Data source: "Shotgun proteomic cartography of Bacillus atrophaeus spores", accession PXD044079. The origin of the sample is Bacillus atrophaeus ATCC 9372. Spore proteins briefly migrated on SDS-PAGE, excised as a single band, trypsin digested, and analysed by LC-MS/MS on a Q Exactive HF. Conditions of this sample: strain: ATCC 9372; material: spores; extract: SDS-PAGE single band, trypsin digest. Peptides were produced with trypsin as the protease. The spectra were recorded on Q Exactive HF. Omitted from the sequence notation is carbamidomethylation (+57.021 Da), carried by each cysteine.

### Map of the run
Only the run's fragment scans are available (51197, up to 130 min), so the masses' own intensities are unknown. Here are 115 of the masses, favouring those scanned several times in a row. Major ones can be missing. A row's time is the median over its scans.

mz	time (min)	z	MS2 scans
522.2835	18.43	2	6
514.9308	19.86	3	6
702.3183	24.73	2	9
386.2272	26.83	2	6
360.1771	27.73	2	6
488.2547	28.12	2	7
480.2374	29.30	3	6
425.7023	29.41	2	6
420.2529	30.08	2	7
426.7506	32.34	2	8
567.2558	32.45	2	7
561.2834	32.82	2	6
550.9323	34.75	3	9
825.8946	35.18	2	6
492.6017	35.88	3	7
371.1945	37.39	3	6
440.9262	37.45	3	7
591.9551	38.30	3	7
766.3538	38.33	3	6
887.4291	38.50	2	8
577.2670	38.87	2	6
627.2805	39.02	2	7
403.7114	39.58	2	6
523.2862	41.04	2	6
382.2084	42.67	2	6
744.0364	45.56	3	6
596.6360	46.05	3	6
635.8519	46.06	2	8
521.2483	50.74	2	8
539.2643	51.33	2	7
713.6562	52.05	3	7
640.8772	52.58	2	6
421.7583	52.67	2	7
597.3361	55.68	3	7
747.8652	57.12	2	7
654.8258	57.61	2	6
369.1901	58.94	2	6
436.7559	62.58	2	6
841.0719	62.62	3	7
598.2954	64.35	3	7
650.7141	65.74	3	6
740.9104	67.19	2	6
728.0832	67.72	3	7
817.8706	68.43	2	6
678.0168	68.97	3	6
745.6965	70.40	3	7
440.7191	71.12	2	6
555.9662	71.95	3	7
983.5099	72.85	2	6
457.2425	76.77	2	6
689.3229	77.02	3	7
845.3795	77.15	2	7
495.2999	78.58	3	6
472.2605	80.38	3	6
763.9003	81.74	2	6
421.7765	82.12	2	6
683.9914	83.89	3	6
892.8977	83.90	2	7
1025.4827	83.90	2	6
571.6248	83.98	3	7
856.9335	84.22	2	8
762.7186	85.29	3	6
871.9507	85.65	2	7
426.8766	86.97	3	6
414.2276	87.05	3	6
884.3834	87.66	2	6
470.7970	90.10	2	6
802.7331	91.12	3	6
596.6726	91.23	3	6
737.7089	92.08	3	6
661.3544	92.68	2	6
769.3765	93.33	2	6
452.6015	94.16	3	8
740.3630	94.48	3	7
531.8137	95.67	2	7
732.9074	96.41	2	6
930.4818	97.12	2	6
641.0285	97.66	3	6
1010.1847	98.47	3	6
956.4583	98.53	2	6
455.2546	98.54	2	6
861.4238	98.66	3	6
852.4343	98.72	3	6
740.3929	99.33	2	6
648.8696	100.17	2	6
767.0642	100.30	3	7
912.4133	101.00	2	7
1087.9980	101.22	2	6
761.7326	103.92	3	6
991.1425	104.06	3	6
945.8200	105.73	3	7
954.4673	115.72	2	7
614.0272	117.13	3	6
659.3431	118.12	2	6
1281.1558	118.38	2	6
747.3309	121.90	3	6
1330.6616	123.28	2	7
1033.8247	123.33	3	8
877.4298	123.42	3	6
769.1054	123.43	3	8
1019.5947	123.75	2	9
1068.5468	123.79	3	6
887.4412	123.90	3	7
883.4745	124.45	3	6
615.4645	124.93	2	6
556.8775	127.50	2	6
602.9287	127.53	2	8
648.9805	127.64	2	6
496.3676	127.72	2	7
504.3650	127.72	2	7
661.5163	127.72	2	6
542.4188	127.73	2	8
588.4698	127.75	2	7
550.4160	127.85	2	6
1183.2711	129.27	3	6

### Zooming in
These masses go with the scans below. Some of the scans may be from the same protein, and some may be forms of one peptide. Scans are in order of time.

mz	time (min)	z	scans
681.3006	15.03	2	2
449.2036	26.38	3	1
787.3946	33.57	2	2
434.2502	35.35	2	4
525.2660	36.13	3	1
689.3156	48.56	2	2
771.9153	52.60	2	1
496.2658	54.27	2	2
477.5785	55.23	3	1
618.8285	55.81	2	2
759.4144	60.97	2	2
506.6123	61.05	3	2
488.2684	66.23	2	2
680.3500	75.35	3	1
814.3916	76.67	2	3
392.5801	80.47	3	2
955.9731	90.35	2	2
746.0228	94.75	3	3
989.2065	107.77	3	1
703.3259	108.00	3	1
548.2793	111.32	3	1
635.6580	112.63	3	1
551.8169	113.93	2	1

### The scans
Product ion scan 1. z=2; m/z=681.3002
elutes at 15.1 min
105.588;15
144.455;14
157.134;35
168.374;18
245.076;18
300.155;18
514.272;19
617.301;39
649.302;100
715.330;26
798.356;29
Best hit: ALDEAM[Oxidation]HQM[Oxidation]QR
Confidence: 0.60
Other candidates: none close
Source protein: Bifunctional cytochrome P450/NADPH--P450 reductase (BATR1942_01195, A0ABN3Z921), if the peptide is right
Annotated peaks: 715.330 y5, 300.155 b3, 514.272 y4-64, 157.134 a2, 649.302 parent-64(2+)

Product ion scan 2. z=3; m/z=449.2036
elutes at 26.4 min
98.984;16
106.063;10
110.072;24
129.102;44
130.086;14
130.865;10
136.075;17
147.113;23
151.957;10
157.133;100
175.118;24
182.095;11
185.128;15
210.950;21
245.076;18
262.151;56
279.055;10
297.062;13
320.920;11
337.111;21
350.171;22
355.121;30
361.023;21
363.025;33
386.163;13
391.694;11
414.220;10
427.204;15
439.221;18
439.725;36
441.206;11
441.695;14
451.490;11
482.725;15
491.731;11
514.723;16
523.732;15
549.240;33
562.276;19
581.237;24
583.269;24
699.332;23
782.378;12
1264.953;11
Best hit: ALDEAM[Oxidation]HQMQR
Confidence: 0.99
Other candidates: none close
Source protein: Bifunctional cytochrome P450/NADPH--P450 reductase (BATR1942_01195, A0ABN3Z921)
Annotated peaks: 175.118 y1, 562.276 y4, 699.332 y5, 350.171 y5(2+), 523.732 y8(2+), 581.237 y9(2+), 185.128 b2, 491.731 y8-64(2+), 514.723 y8-18(2+), 549.240 y9-64(2+), 583.269 b6-64, 157.133 a2, 110.072 immonium H

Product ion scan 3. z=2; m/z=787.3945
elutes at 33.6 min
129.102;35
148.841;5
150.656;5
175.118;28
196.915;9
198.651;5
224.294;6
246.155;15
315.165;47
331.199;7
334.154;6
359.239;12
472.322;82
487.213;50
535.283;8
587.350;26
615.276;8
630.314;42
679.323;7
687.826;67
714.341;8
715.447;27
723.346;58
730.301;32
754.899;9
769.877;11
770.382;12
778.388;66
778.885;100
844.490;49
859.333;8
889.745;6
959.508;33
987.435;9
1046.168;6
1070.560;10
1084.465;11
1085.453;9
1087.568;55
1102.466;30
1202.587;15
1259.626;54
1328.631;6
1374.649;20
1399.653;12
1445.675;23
Best hit: KADGDQDEKDLLAR
Confidence: 0.99
Other candidates: none close
Source protein: Bifunctional cytochrome P450/NADPH--P450 reductase (BATR1942_01195, A0ABN3Z921)
Annotated peaks: 175.118 y1, 246.155 y2, 359.239 y3, 472.322 y4, 587.350 y5, 715.447 y6, 844.490 y7, 959.508 y8, 1087.568 y9, 1202.587 y10, 1259.626 y11, 630.314 y11(2+), 1374.649 y12, 687.826 y12(2+), 1445.675 y13, 723.346 y13(2+), 315.165 b3, 487.213 b5, 615.276 b6, 730.301 b7, 859.333 b8, 987.435 b9, 1102.466 b10, 1328.631 b12, 1399.653 b13, 1070.560 y9-17, 535.283 y9-18(2+), 679.323 y12-17(2+), 714.341 y13-18(2+), 1084.465 b10-18, 1085.453 b10-17, 778.388 parent-18(2+), 778.885 parent-17(2+)

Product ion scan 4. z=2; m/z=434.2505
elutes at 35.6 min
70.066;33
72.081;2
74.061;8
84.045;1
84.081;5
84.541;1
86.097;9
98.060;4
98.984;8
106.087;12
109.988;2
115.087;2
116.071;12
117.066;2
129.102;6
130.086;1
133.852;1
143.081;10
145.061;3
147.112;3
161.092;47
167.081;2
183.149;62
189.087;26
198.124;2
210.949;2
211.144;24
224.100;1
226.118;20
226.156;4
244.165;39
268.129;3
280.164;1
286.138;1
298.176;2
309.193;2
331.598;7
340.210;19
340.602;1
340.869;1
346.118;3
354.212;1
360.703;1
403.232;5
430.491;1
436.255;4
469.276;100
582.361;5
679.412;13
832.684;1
Best hit: TSPIPQPK
Confidence: 0.99
Other candidates: none close
Source protein: Bifunctional cytochrome P450/NADPH--P450 reductase (BATR1942_01195, A0ABN3Z921)
Annotated peaks: 147.112 y1, 244.165 y2, 469.276 y4, 582.361 y5, 679.412 y6, 340.210 y6(2+), 189.087 b2, 286.138 b3, 129.102 y1-18, 130.086 y1-17, 226.156 y2-18, 354.212 y3-18, 268.129 b3-18, 74.061 a1, 161.092 a2, 183.149 internal PI-28, 198.124 internal PQ-28, 211.144 internal PI, 226.118 internal PQ, 280.164 internal SPI-18, 298.176 internal SPI, 436.255 internal PIPQ, 70.066 immonium P, 84.045 immonium Q-17, 84.081 immonium K-17, 86.097 immonium L/I

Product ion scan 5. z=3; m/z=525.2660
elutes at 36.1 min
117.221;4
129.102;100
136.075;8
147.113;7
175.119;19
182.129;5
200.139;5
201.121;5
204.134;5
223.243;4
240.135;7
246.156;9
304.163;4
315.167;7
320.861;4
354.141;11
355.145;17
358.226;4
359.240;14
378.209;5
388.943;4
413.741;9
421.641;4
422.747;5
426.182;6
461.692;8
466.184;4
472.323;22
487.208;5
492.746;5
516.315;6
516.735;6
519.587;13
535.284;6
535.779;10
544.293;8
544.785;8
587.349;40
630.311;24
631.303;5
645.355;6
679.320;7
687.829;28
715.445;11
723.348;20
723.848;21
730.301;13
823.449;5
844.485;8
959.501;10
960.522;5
The same neutral mass as scan 3, at another charge, but 2 min later. Recurring here: that scan's y4, y5, y6, y7, y8, y11(2+), y12(2+) and y13(2+).
Best hit: KADGDQDEKDLLAR
Confidence: 0.99
Other candidates: none close
Source protein: Bifunctional cytochrome P450/NADPH--P450 reductase (BATR1942_01195, A0ABN3Z921)
Annotated peaks: 175.119 y1, 246.156 y2, 359.240 y3, 472.323 y4, 587.349 y5, 715.445 y6, 358.226 y6(2+), 844.485 y7, 422.747 y7(2+), 959.501 y8, 544.293 y9(2+), 630.311 y11(2+), 687.829 y12(2+), 723.348 y13(2+), 200.139 b2, 315.167 b3, 487.208 b5, 730.301 b7, 413.741 y7-18(2+), 535.284 y9-18(2+), 535.779 y9-17(2+), 679.320 y12-17(2+), 182.129 b2-18, 519.587 parent-17(3+), 723.848 y13(2+)+i

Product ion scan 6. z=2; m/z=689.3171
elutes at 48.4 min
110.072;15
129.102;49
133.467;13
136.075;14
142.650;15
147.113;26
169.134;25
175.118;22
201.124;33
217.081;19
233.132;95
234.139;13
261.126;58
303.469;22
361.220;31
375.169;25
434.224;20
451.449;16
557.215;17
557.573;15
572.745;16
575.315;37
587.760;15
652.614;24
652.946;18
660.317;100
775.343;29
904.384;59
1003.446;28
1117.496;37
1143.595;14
Best hit: M[Oxidation]LNVEDPETGEK
Confidence: 0.99
Other candidates: none close
Source protein: Bifunctional cytochrome P450/NADPH--P450 reductase (BATR1942_01195, A0ABN3Z921)
Annotated peaks: 147.113 y1, 434.224 y4, 660.317 y6, 775.343 y7, 904.384 y8, 1003.446 y9, 1117.496 y10, 261.126 b2, 375.169 b3, 129.102 y1-18, 233.132 a2

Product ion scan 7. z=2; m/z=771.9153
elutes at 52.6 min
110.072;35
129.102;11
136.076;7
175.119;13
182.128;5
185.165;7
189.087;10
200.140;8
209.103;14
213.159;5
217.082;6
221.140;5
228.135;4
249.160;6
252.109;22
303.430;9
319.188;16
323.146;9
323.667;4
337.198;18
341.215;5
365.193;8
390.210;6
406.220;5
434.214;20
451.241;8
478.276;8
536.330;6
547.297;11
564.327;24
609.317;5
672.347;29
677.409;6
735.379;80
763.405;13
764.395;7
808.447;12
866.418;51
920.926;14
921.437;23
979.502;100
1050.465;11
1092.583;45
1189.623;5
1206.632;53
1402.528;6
Best hit: KAHNILMPTFSQR
Confidence: 0.99
Other candidates: none close
Source protein: Bifunctional cytochrome P450/NADPH--P450 reductase (BATR1942_01195, A0ABN3Z921)
Annotated peaks: 175.119 y1, 390.210 y3, 735.379 y6, 866.418 y7, 979.502 y8, 1092.583 y9, 1206.632 y10, 672.347 y11(2+), 200.140 b2, 337.198 b3, 451.241 b4, 564.327 b5, 677.409 b6, 808.447 b7, 182.128 b2-18, 319.188 b3-18, 434.214 b4-17, 547.297 b5-17, 536.330 a5, 763.405 parent-17(2+), 209.103 internal AH, 228.135 internal NI, 252.109 internal HN, 323.146 internal AHN, 341.215 internal NIL, 365.193 internal HNI, 478.276 internal HNIL, 110.072 immonium H

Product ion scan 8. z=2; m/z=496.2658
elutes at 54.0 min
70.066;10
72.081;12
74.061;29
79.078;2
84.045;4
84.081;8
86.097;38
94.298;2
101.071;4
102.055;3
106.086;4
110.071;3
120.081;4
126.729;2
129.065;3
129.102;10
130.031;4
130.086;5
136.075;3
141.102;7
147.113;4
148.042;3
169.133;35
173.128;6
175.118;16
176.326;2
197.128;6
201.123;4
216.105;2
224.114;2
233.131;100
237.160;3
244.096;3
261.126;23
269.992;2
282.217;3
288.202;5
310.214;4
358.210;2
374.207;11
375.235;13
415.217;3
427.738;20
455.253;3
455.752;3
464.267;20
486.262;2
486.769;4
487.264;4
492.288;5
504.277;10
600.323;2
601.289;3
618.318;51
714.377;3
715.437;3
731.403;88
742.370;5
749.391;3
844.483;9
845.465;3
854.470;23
Best hit: M[Oxidation]ILNESLR
Confidence: 0.99
Other candidates: none close
Source protein: Bifunctional cytochrome P450/NADPH--P450 reductase (BATR1942_01195, A0ABN3Z921)
Annotated peaks: 175.118 y1, 288.202 y2, 375.235 y3, 504.277 y4, 618.318 y5, 731.403 y6, 844.483 y7, 261.126 b2, 374.207 b3, 358.210 y3-17, 486.262 y4-18, 601.289 y5-17, 714.377 y6-17, 197.128 b2-64, 310.214 b3-64, 233.131 a2, 464.267 parent-64(2+), 487.264 parent-18(2+), 173.128 internal SL-28, 201.123 internal SL, 84.045 immonium E-18, 86.097 immonium L/I, 102.055 immonium E

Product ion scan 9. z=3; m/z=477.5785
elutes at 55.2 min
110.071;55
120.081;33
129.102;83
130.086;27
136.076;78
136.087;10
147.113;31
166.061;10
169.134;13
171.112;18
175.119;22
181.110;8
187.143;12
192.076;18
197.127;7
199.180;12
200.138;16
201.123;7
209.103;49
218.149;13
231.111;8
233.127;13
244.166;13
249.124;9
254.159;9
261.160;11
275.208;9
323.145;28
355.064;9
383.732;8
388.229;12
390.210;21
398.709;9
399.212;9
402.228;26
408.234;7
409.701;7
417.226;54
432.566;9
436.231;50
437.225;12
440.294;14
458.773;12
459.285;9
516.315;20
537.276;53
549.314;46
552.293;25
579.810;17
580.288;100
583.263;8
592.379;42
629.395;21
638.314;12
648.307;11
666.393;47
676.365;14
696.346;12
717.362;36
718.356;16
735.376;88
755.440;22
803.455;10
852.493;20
Compared with scan 7, this peptide measures about 112.10 Da lighter. Shared peaks include that scan's y1, y3 and y6. Shifted by that mass: scan 7's b7 to 696.346 (b6 here).
Best hit: AHNILM[Oxidation]PTFSQR
Confidence: 0.99
Other candidates: none close
Source protein: Bifunctional cytochrome P450/NADPH--P450 reductase (BATR1942_01195, A0ABN3Z921)
Annotated peaks: 175.119 y1, 390.210 y3, 537.276 y4, 638.314 y5, 735.376 y6, 209.103 b2, 323.145 b3, 436.231 b4, 549.314 b5, 696.346 b6, 717.362 y6-18, 718.356 y6-17, 181.110 a2, 408.234 a4, 110.071 immonium H, 120.081 immonium F
Apparently also in the isolation window: RPYYPYGFLKK (3+), giving 147.113 y1, 254.159 b2, 275.208 y2, 417.226 b3, 580.288 b4, 592.379 y5, 755.440 y6, 852.493 y7

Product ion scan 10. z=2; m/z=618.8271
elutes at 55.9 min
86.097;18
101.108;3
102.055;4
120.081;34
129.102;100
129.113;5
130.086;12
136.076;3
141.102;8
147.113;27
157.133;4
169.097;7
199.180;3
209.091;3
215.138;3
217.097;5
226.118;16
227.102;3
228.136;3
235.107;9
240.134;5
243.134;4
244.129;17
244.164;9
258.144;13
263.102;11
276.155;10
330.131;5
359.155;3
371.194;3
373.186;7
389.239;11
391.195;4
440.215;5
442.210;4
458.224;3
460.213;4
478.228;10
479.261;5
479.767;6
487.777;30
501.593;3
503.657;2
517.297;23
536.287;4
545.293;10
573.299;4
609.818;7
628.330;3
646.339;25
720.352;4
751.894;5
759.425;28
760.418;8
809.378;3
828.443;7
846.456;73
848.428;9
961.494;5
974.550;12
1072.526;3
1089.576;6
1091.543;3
Best hit: FDKSIEGALEK
Confidence: 0.99
Other candidates: none close
Source protein: Bifunctional cytochrome P450/NADPH--P450 reductase (BATR1942_01195, A0ABN3Z921)
Annotated peaks: 147.113 y1, 276.155 y2, 389.239 y3, 517.297 y5, 646.339 y6, 759.425 y7, 846.456 y8, 974.550 y9, 487.777 y9(2+), 1089.576 y10, 545.293 y10(2+), 263.102 b2, 391.195 b3, 478.228 b4, 720.352 b6, 961.494 b9, 129.102 y1-18, 130.086 y1-17, 258.144 y2-18, 628.330 y6-18, 828.443 y8-18, 479.261 y9-17(2+), 536.287 y10-18(2+), 373.186 b3-18, 573.299 b5-18, 1072.526 b10-18, 235.107 a2, 609.818 parent-18(2+), 215.138 internal IE-28, 243.134 internal IE, 244.129 internal DK, 371.194 internal IEGA, 86.097 immonium L/I, 101.108 immonium K, 102.055 immonium E, 120.081 immonium F, 479.767 y9-17(2+)+i

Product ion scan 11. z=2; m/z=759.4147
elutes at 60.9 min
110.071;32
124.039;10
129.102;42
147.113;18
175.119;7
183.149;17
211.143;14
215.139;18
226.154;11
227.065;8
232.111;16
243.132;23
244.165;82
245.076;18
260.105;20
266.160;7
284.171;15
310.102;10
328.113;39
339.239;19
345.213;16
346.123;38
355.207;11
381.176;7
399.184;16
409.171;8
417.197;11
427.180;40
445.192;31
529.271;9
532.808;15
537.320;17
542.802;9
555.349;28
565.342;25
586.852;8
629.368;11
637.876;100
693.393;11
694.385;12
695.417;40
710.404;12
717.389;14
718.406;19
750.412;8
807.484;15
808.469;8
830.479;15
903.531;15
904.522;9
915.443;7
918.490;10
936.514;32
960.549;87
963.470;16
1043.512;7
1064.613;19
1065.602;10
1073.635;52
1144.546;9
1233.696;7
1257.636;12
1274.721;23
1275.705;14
Best hit: EDTVIGGKYPITPK
Confidence: 0.99
Other candidates: none close
Source protein: Bifunctional cytochrome P450/NADPH--P450 reductase (BATR1942_01195, A0ABN3Z921)
Annotated peaks: 147.113 y1, 244.165 y2, 345.213 y3, 555.349 y5, 718.406 y6, 903.531 y8, 960.549 y9, 1073.635 y10, 537.320 y10(2+), 586.852 y11(2+), 245.076 b2, 346.123 b3, 445.192 b4, 963.470 b9, 129.102 y1-18, 226.154 y2-18, 227.065 b2-18, 328.113 b3-18, 427.180 b4-18, 1043.512 b10-17, 1257.636 b12-17, 417.197 a4, 750.412 parent-18(2+), 183.149 internal PI-28, 211.143 internal PI, 215.139 internal IT

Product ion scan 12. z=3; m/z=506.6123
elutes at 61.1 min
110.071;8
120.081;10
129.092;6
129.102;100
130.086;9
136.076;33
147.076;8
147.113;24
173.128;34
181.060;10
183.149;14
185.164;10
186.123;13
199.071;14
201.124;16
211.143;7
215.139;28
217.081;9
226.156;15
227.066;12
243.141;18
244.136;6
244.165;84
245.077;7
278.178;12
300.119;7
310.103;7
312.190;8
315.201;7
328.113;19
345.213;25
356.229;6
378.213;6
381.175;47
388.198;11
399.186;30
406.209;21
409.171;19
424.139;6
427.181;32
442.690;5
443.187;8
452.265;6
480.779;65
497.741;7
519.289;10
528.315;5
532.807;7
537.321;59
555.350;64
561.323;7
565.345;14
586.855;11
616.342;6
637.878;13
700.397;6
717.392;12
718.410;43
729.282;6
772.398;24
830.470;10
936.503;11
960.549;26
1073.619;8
The same neutral mass as scan 11, in a different charge state and at about the same time. Recurring here: scan 11's y1, y2, y3, y5, y6, y9, y10(2+) and y11(2+).
Best hit: EDTVIGGKYPITPK
Confidence: 0.99
Other candidates: none close
Source protein: Bifunctional cytochrome P450/NADPH--P450 reductase (BATR1942_01195, A0ABN3Z921)
Annotated peaks: 147.113 y1, 244.165 y2, 345.213 y3, 555.350 y5, 278.178 y5(2+), 718.410 y6, 452.265 y8(2+), 960.549 y9, 480.779 y9(2+), 537.321 y10(2+), 586.855 y11(2+), 245.077 b2, 129.102 y1-18, 130.086 y1-17, 226.156 y2-18, 700.397 y6-18, 528.315 y10-18(2+), 227.066 b2-18, 328.113 b3-18, 427.181 b4-18, 217.081 a2, 173.128 internal TV-28, 183.149 internal PI-28, 186.123 internal GK, 201.124 internal TV, 211.143 internal PI, 215.139 internal IT, 312.190 internal PIT, 356.229 internal IGGK, 406.209 internal GGKY, 136.076 immonium Y

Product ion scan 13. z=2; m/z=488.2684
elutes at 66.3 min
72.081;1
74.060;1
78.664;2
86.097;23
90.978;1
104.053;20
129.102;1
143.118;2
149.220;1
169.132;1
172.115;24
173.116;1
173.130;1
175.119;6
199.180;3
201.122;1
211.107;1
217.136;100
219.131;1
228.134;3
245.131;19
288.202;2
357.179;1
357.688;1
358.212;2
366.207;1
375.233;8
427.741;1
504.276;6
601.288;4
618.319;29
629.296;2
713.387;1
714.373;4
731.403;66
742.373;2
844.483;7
Compared with scan 8, the neutral mass is about 15.99 Da lighter. Recurring here: that scan's y1, y2, y3, y4, y5, y6 and y7. Moved by the same mass: that scan's b2 to 245.131, b3 to 358.212.
Best hit: MILNESLR
Confidence: 0.99
Other candidates: none close
Source protein: Bifunctional cytochrome P450/NADPH--P450 reductase (BATR1942_01195, A0ABN3Z921)
Annotated peaks: 175.119 y1, 288.202 y2, 375.233 y3, 504.276 y4, 618.319 y5, 731.403 y6, 366.207 y6(2+), 844.483 y7, 245.131 b2, 358.212 b3, 601.288 y5-17, 713.387 y6-18, 714.373 y6-17, 357.688 y6-17(2+), 217.136 a2, 201.122 internal SL, 228.134 internal LN, 357.179 internal LNE, 86.097 immonium L/I, 104.053 immonium M

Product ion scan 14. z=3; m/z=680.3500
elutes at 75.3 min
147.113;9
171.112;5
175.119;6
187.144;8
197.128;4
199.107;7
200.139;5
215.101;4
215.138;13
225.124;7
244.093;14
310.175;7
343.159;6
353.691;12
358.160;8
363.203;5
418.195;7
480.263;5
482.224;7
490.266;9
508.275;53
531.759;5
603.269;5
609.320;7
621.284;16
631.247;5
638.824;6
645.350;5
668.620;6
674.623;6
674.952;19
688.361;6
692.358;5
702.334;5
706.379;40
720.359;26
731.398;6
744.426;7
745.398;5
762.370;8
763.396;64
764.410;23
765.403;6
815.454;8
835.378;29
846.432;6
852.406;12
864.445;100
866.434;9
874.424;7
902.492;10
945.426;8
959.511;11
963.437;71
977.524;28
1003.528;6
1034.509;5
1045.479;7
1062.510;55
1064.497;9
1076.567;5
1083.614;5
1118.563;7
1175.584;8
Best hit: KAYEEVDQVLTGPTPTYK
Confidence: 0.99
Other candidates: none close
Source protein: Bifunctional cytochrome P450/NADPH--P450 reductase (BATR1942_01195, A0ABN3Z921)
Annotated peaks: 147.113 y1, 310.175 y2, 508.275 y4, 609.320 y5, 706.379 y6, 353.691 y6(2+), 763.396 y7, 864.445 y8, 977.524 y9, 200.139 b2, 363.203 b3, 621.284 b5, 720.359 b6, 835.378 b7, 418.195 b7(2+), 963.437 b8, 482.224 b8(2+), 1062.510 b9, 531.759 b9(2+), 1175.584 b10, 638.824 b11(2+), 490.266 y4-18, 688.361 y6-18, 846.432 y8-18, 959.511 y9-18, 480.263 y9-18(2+), 765.403 y14-18(2+), 603.269 b5-18, 945.426 b8-18, 1045.479 b9-17, 692.358 a6, 1034.509 a9, 171.112 internal PT-28, 187.144 internal LT-28, 197.128 internal LT-18, 199.107 internal PT, 215.101 internal VD, 215.138 internal LT, 244.093 internal DQ, 343.159 internal VDQ, 358.160 internal EEV

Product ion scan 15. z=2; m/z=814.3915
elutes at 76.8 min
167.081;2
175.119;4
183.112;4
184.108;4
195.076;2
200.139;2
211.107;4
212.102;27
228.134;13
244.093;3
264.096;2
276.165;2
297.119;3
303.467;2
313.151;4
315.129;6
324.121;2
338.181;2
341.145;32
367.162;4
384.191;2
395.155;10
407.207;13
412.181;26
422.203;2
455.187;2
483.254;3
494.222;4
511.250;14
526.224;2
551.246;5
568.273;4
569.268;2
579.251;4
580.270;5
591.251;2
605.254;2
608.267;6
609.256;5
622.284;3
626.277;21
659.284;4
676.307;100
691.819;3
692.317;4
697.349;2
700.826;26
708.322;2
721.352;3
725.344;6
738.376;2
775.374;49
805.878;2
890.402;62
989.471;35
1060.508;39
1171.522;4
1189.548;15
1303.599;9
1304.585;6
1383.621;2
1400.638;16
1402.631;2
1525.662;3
Best hit: LNPNEAVDVPGDMTR
Confidence: 0.99
Other candidates: none close
Source protein: Bifunctional cytochrome P450/NADPH--P450 reductase (BATR1942_01195, A0ABN3Z921)
Annotated peaks: 175.119 y1, 276.165 y2, 407.207 y3, 579.251 y5, 676.307 y6, 775.374 y7, 890.402 y8, 989.471 y9, 1060.508 y10, 1189.548 y11, 1303.599 y12, 1400.638 y13, 700.826 y13(2+), 228.134 b2, 568.273 b5, 738.376 b7, 659.284 y6-17, 1383.621 y13-17, 691.819 y13-18(2+), 692.317 y13-17(2+), 211.107 b2-17, 422.203 b4-17, 551.246 b5-17, 622.284 b6-17, 721.352 b7-17, 200.139 a2, 805.878 parent-17(2+), 184.108 internal NP-28, 212.102 internal NP, 244.093 internal NE, 297.119 internal NEA-18, 315.129 internal NEA, 341.145 internal PNE, 412.181 internal PNEA, 455.187 internal NPNE, 511.250 internal PNEAV, 626.277 internal PNEAVD

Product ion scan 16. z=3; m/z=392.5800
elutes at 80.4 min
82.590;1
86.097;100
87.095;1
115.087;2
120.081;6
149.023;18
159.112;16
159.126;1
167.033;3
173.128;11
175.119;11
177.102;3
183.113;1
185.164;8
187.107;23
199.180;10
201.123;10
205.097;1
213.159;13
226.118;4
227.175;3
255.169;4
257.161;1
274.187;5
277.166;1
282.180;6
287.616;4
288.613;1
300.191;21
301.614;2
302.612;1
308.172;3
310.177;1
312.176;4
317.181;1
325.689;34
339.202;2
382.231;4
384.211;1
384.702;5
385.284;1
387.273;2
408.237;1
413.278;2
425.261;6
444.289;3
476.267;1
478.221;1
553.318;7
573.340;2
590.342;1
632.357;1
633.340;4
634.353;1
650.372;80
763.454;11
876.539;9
Best hit: ISVLIPQLHR
Confidence: 0.99
Other candidates: none close
Source protein: Bifunctional cytochrome P450/NADPH--P450 reductase (BATR1942_01195, A0ABN3Z921)
Annotated peaks: 175.119 y1, 312.176 y2, 425.261 y3, 553.318 y4, 277.166 y4(2+), 650.372 y5, 325.689 y5(2+), 763.454 y6, 382.231 y6(2+), 876.539 y7, 201.123 b2, 300.191 b3, 413.278 b4, 408.237 y3-17, 633.340 y5-17, 183.113 b2-18, 282.180 b3-18, 173.128 a2, 159.112 internal SV-28, 185.164 internal VL-28, 187.107 internal SV, 199.180 internal LI-28, 213.159 internal VL, 226.118 internal PQ, 227.175 internal LI, 339.202 internal IPQ, 86.097 immonium L/I

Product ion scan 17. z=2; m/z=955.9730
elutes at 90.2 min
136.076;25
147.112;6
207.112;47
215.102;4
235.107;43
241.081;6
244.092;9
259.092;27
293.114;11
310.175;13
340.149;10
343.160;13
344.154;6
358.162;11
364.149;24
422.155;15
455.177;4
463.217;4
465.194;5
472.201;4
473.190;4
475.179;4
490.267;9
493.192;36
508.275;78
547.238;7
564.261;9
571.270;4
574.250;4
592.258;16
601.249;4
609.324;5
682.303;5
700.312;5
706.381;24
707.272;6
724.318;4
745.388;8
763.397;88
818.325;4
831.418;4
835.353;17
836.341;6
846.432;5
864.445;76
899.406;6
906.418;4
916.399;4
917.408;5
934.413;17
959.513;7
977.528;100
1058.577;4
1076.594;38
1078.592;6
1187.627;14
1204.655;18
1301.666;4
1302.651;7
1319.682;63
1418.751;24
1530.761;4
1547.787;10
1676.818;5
Against scan 14, the neutral mass is about 128.10 Da lighter. The peaks in common include that scan's y1, y2, y4, y5, y6, y7, y8 and y9. Shifted by that mass: scan 14's b3 to 235.107 (b2 here), b5 to 493.192 (b4 here), b6 to 592.258 (b5 here), b8 to 835.353 (b7 here), b9 to 934.413 (b8 here).
Best hit: AYEEVDQVLTGPTPTYK
Confidence: 0.99
Other candidates: none close
Source protein: Bifunctional cytochrome P450/NADPH--P450 reductase (BATR1942_01195, A0ABN3Z921)
Annotated peaks: 147.112 y1, 310.175 y2, 508.275 y4, 609.324 y5, 706.381 y6, 763.397 y7, 864.445 y8, 977.528 y9, 1076.594 y10, 1204.655 y11, 1319.682 y12, 1418.751 y13, 1547.787 y14, 235.107 b2, 364.149 b3, 493.192 b4, 592.258 b5, 835.353 b7, 934.413 b8, 490.267 y4-18, 745.388 y7-18, 846.432 y8-18, 959.513 y9-18, 1058.577 y10-18, 1187.627 y11-17, 1301.666 y12-18, 1302.651 y12-17, 1530.761 y14-17, 475.179 b4-18, 574.250 b5-18, 818.325 b7-17, 916.399 b8-18, 207.112 a2, 465.194 a4, 906.418 a8, 215.102 internal VD, 241.081 internal EE-18, 244.092 internal DQ, 259.092 internal EE, 293.114 internal YE, 340.149 internal EEV-18, 343.160 internal VDQ, 358.162 internal EEV, 422.155 internal YEE, 463.217 internal TPTY, 472.201 internal EVDQ, 473.190 internal EEVD, 136.076 immonium Y

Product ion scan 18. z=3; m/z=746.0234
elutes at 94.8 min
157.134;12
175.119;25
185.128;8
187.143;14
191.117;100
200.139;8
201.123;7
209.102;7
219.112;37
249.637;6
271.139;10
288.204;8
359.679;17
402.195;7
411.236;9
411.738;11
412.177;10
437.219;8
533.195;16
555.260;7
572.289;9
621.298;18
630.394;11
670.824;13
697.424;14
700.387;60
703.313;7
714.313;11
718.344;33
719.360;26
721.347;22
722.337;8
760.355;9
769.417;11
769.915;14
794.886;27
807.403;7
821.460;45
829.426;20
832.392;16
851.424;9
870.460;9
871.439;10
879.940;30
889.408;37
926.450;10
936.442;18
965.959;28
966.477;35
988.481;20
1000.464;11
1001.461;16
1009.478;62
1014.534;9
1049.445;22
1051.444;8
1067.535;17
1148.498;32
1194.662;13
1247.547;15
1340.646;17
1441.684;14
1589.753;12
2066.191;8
Best hit: AFSGDGLFTSWTHEPNWRK
Confidence: 0.99
Other candidates: none close
Source protein: Bifunctional cytochrome P450/NADPH--P450 reductase (BATR1942_01195, A0ABN3Z921)
Annotated peaks: 700.387 y5, 829.426 y6, 966.477 y7, 1067.535 y8, 1340.646 y10, 670.824 y10(2+), 1441.684 y11, 721.347 y11(2+), 794.886 y12(2+), 851.424 y13(2+), 879.940 y14(2+), 965.959 y16(2+), 1009.478 y17(2+), 722.337 y18(3+), 219.112 b2, 1000.464 y17-18(2+), 191.117 a2
Apparently also in the isolation window: DFTTQHDFGVVVGNPPYGER (3+), giving 175.119 y1, 621.298 y5, 718.344 y6, 832.392 y7, 889.408 y8, 988.481 y9, 1148.498 b10

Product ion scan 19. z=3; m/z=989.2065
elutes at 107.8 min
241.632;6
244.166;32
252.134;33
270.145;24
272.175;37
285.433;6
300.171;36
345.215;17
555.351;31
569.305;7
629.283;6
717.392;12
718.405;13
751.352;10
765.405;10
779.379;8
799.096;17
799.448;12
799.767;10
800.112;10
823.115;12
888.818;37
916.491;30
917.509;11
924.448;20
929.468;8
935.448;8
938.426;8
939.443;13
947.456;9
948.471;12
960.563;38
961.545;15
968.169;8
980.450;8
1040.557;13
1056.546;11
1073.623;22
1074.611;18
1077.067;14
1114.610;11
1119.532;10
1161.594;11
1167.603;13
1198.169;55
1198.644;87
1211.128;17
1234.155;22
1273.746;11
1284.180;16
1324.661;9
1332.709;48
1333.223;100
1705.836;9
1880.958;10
Best hit: LWPTAPAFSLYAKEDTVIGGKYPITPK at M+2
Confidence: 0.90
Other candidates: none close
Source protein: Bifunctional cytochrome P450/NADPH--P450 reductase (BATR1942_01195, A0ABN3Z921)
Annotated peaks: 244.166 y2, 345.215 y3, 555.351 y5, 718.405 y6, 960.563 y9, 1073.623 y10, 1273.746 y12, 1040.557 y19(2+), 1198.169 y22(2+), 1284.180 y24(2+), 1332.709 y25(2+), 300.171 b2, 569.305 b5, 1114.610 b21-18(2+), 272.175 a2, 252.134 internal PTA-18, 270.145 internal PTA

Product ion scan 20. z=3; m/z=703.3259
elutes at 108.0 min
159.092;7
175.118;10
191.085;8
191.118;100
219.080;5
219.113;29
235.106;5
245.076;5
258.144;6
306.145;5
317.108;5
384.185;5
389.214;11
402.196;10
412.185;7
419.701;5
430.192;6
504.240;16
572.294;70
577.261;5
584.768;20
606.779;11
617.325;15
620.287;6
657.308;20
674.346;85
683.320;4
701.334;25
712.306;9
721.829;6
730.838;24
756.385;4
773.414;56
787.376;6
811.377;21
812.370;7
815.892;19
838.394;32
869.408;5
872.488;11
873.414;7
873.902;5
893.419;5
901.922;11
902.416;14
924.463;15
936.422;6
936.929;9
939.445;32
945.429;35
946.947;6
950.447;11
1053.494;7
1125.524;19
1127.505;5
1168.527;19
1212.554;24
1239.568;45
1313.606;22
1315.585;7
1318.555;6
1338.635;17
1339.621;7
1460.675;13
Compared with scan 18, this peptide measures about 128.09 Da lighter. Shared peaks include that scan's b2. Moved by the same mass: that scan's y5 to 572.294 (y4 here), y6 to 701.334 (y5 here), y7 to 838.394 (y6 here), y8 to 939.445 (y7 here), y10 to 1212.554 (y9 here).
Best hit: AFSGDGLFTSWTHEPNWR
Confidence: 0.99
Other candidates: none close
Source protein: Bifunctional cytochrome P450/NADPH--P450 reductase (BATR1942_01195, A0ABN3Z921)
Annotated peaks: 175.118 y1, 572.294 y4, 701.334 y5, 838.394 y6, 419.701 y6(2+), 939.445 y7, 1125.524 y8, 1212.554 y9, 606.779 y9(2+), 1313.606 y10, 657.308 y10(2+), 1460.675 y11, 730.838 y11(2+), 787.376 y12(2+), 815.892 y13(2+), 873.414 y14(2+), 901.922 y15(2+), 945.429 y16(2+), 219.113 b2, 306.145 b3, 683.320 y5-18, 721.829 y11-18(2+), 936.422 y16-18(2+), 936.929 y16-17(2+), 191.118 a2, 235.106 internal FS, 317.108 internal SGDG, 159.092 immonium W, 902.416 y15(2+)+i

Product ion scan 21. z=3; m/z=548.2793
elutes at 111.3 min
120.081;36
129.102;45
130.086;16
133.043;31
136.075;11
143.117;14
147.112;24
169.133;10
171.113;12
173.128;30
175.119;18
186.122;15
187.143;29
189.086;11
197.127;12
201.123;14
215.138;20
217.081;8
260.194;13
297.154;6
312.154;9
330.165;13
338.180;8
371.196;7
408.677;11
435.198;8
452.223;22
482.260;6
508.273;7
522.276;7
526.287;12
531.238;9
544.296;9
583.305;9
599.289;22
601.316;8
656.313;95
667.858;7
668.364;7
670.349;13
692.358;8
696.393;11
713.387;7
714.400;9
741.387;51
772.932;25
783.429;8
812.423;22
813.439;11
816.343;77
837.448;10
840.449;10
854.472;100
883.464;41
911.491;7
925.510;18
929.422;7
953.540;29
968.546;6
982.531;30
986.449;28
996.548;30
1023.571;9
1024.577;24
Best hit: LTLDTIGLCGFNYR
Confidence: 0.98
Other candidates: none close
Source protein: Bifunctional cytochrome P450/NADPH--P450 reductase (BATR1942_01195, A0ABN3Z921)
Annotated peaks: 175.119 y1, 338.180 y2, 452.223 y3, 599.289 y4, 656.313 y5, 816.343 y6, 408.677 y6(2+), 929.422 y7, 986.449 y8, 215.138 b2, 544.296 b5, 714.400 b7, 435.198 y3-17, 197.127 b2-18, 526.287 b5-18, 696.393 b7-18, 187.143 a2, 312.154 internal TLD-18, 330.165 internal TLD, 120.081 immonium F, 133.043 immonium C(cam), 136.075 immonium Y

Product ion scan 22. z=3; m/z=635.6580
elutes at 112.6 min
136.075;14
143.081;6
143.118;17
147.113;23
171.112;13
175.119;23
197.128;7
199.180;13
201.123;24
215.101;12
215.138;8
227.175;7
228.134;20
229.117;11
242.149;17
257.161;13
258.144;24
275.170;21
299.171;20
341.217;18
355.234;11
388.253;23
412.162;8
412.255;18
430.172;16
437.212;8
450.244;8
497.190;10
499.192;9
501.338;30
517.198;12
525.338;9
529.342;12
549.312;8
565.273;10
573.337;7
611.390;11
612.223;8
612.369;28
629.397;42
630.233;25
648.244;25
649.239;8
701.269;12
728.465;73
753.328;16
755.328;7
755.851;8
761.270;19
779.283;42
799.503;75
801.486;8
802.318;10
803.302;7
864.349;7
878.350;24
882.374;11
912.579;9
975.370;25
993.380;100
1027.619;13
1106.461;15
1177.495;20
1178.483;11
Best hit: EYHSMMVDIAVQLIQK
Confidence: 0.99
Other candidates: none close
Source protein: Bifunctional cytochrome P450/NADPH--P450 reductase (BATR1942_01195, A0ABN3Z921)
Annotated peaks: 147.113 y1, 275.170 y2, 388.253 y3, 501.338 y4, 629.397 y5, 728.465 y6, 799.503 y7, 912.579 y8, 1027.619 y9, 430.172 b3, 517.198 b4, 648.244 b5, 779.283 b6, 878.350 b7, 993.380 b8, 497.190 b8(2+), 1106.461 b9, 1177.495 b10, 257.161 y2-18, 258.144 y2-17, 612.369 y5-17, 412.162 b3-18, 499.192 b4-18, 630.233 b5-18, 761.270 b6-18, 975.370 b8-18, 143.118 internal AV-28, 171.112 internal AV, 199.180 internal LI-28, 201.123 internal DI-28, 215.101 internal VD, 227.175 internal LI, 228.134 internal VQ, 229.117 internal DI, 242.149 internal QL, 299.171 internal AVQ, 341.217 internal VQL, 355.234 internal QLI, 412.255 internal IAVQ, 136.075 immonium Y

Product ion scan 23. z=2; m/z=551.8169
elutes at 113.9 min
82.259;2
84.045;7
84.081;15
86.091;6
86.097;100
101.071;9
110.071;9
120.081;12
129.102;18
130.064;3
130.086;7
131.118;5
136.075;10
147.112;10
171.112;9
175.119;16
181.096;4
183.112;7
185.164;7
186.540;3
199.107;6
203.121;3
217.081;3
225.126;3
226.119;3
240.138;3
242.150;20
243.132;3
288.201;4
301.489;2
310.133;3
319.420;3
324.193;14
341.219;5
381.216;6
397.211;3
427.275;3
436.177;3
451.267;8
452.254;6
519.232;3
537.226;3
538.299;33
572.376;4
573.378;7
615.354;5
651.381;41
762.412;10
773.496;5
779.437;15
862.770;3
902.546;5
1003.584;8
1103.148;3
Best hit: [Gln->pyro-Glu]-QVLQLSYIR
Confidence: 0.99
Other candidates: none close
Source protein: Bifunctional cytochrome P450/NADPH--P450 reductase (BATR1942_01195, A0ABN3Z921)
Annotated peaks: 175.119 y1, 288.201 y2, 451.267 y3, 538.299 y4, 651.381 y5, 779.437 y6, 324.193 b3, 452.254 b4, 762.412 y6-17, 381.216 y6-18(2+), 84.045 a1, 183.112 a2, 242.150 internal LQ, 341.219 internal VLQ, 86.097 immonium L/I, 101.071 immonium Q, 136.075 immonium Y

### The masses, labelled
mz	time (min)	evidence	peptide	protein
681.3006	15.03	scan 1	ALDEAM[Oxidation]HQM[Oxidation]QR (uncertain)	Bifunctional cytochrome P450/NADPH--P450 reductase (A0ABN3Z921), if the peptide is right
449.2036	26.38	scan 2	ALDEAM[Oxidation]HQMQR	Bifunctional cytochrome P450/NADPH--P450 reductase (A0ABN3Z921)
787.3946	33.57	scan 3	KADGDQDEKDLLAR	Bifunctional cytochrome P450/NADPH--P450 reductase (A0ABN3Z921)
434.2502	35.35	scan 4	TSPIPQPK	Bifunctional cytochrome P450/NADPH--P450 reductase (A0ABN3Z921)
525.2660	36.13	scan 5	KADGDQDEKDLLAR	Bifunctional cytochrome P450/NADPH--P450 reductase (A0ABN3Z921)
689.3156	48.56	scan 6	M[Oxidation]LNVEDPETGEK	Bifunctional cytochrome P450/NADPH--P450 reductase (A0ABN3Z921)
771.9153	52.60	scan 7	KAHNILMPTFSQR	Bifunctional cytochrome P450/NADPH--P450 reductase (A0ABN3Z921)
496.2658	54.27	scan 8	M[Oxidation]ILNESLR	Bifunctional cytochrome P450/NADPH--P450 reductase (A0ABN3Z921)
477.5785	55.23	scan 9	AHNILM[Oxidation]PTFSQR	Bifunctional cytochrome P450/NADPH--P450 reductase (A0ABN3Z921)
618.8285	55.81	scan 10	FDKSIEGALEK	Bifunctional cytochrome P450/NADPH--P450 reductase (A0ABN3Z921)
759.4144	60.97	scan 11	EDTVIGGKYPITPK	Bifunctional cytochrome P450/NADPH--P450 reductase (A0ABN3Z921)
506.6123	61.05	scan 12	EDTVIGGKYPITPK	Bifunctional cytochrome P450/NADPH--P450 reductase (A0ABN3Z921)
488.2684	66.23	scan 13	MILNESLR	Bifunctional cytochrome P450/NADPH--P450 reductase (A0ABN3Z921)
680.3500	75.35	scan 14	KAYEEVDQVLTGPTPTYK	Bifunctional cytochrome P450/NADPH--P450 reductase (A0ABN3Z921)
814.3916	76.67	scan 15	LNPNEAVDVPGDMTR	Bifunctional cytochrome P450/NADPH--P450 reductase (A0ABN3Z921)
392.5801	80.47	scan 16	ISVLIPQLHR	Bifunctional cytochrome P450/NADPH--P450 reductase (A0ABN3Z921)
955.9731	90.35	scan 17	AYEEVDQVLTGPTPTYK	Bifunctional cytochrome P450/NADPH--P450 reductase (A0ABN3Z921)
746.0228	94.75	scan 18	AFSGDGLFTSWTHEPNWRK	Bifunctional cytochrome P450/NADPH--P450 reductase (A0ABN3Z921)
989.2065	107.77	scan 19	LWPTAPAFSLYAKEDTVIGGKYPITPK at M+2	Bifunctional cytochrome P450/NADPH--P450 reductase (A0ABN3Z921)
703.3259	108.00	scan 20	AFSGDGLFTSWTHEPNWR	Bifunctional cytochrome P450/NADPH--P450 reductase (A0ABN3Z921)
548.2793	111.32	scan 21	LTLDTIGLCGFNYR	Bifunctional cytochrome P450/NADPH--P450 reductase (A0ABN3Z921)
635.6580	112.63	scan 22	EYHSMMVDIAVQLIQK	Bifunctional cytochrome P450/NADPH--P450 reductase (A0ABN3Z921)
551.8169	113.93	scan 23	[Gln->pyro-Glu]-QVLQLSYIR	Bifunctional cytochrome P450/NADPH--P450 reductase (A0ABN3Z921)

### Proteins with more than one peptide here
- Scans 2, 3, 4, 5, 6, 7, 8, 9, 10, 11, 12, 13, 14, 15, 16, 17, 18, 19, 20, 21, 22 and 23: 19 peptides of Bifunctional cytochrome P450/NADPH--P450 reductase (BATR1942_01195, A0ABN3Z921). These scans cover residues 4-11, 69-79, 82-112, 116-131, 135-163, 182-192, 226-251, 292-353 and 356-365 of its 1061 residues. Scan 1 may belong here too.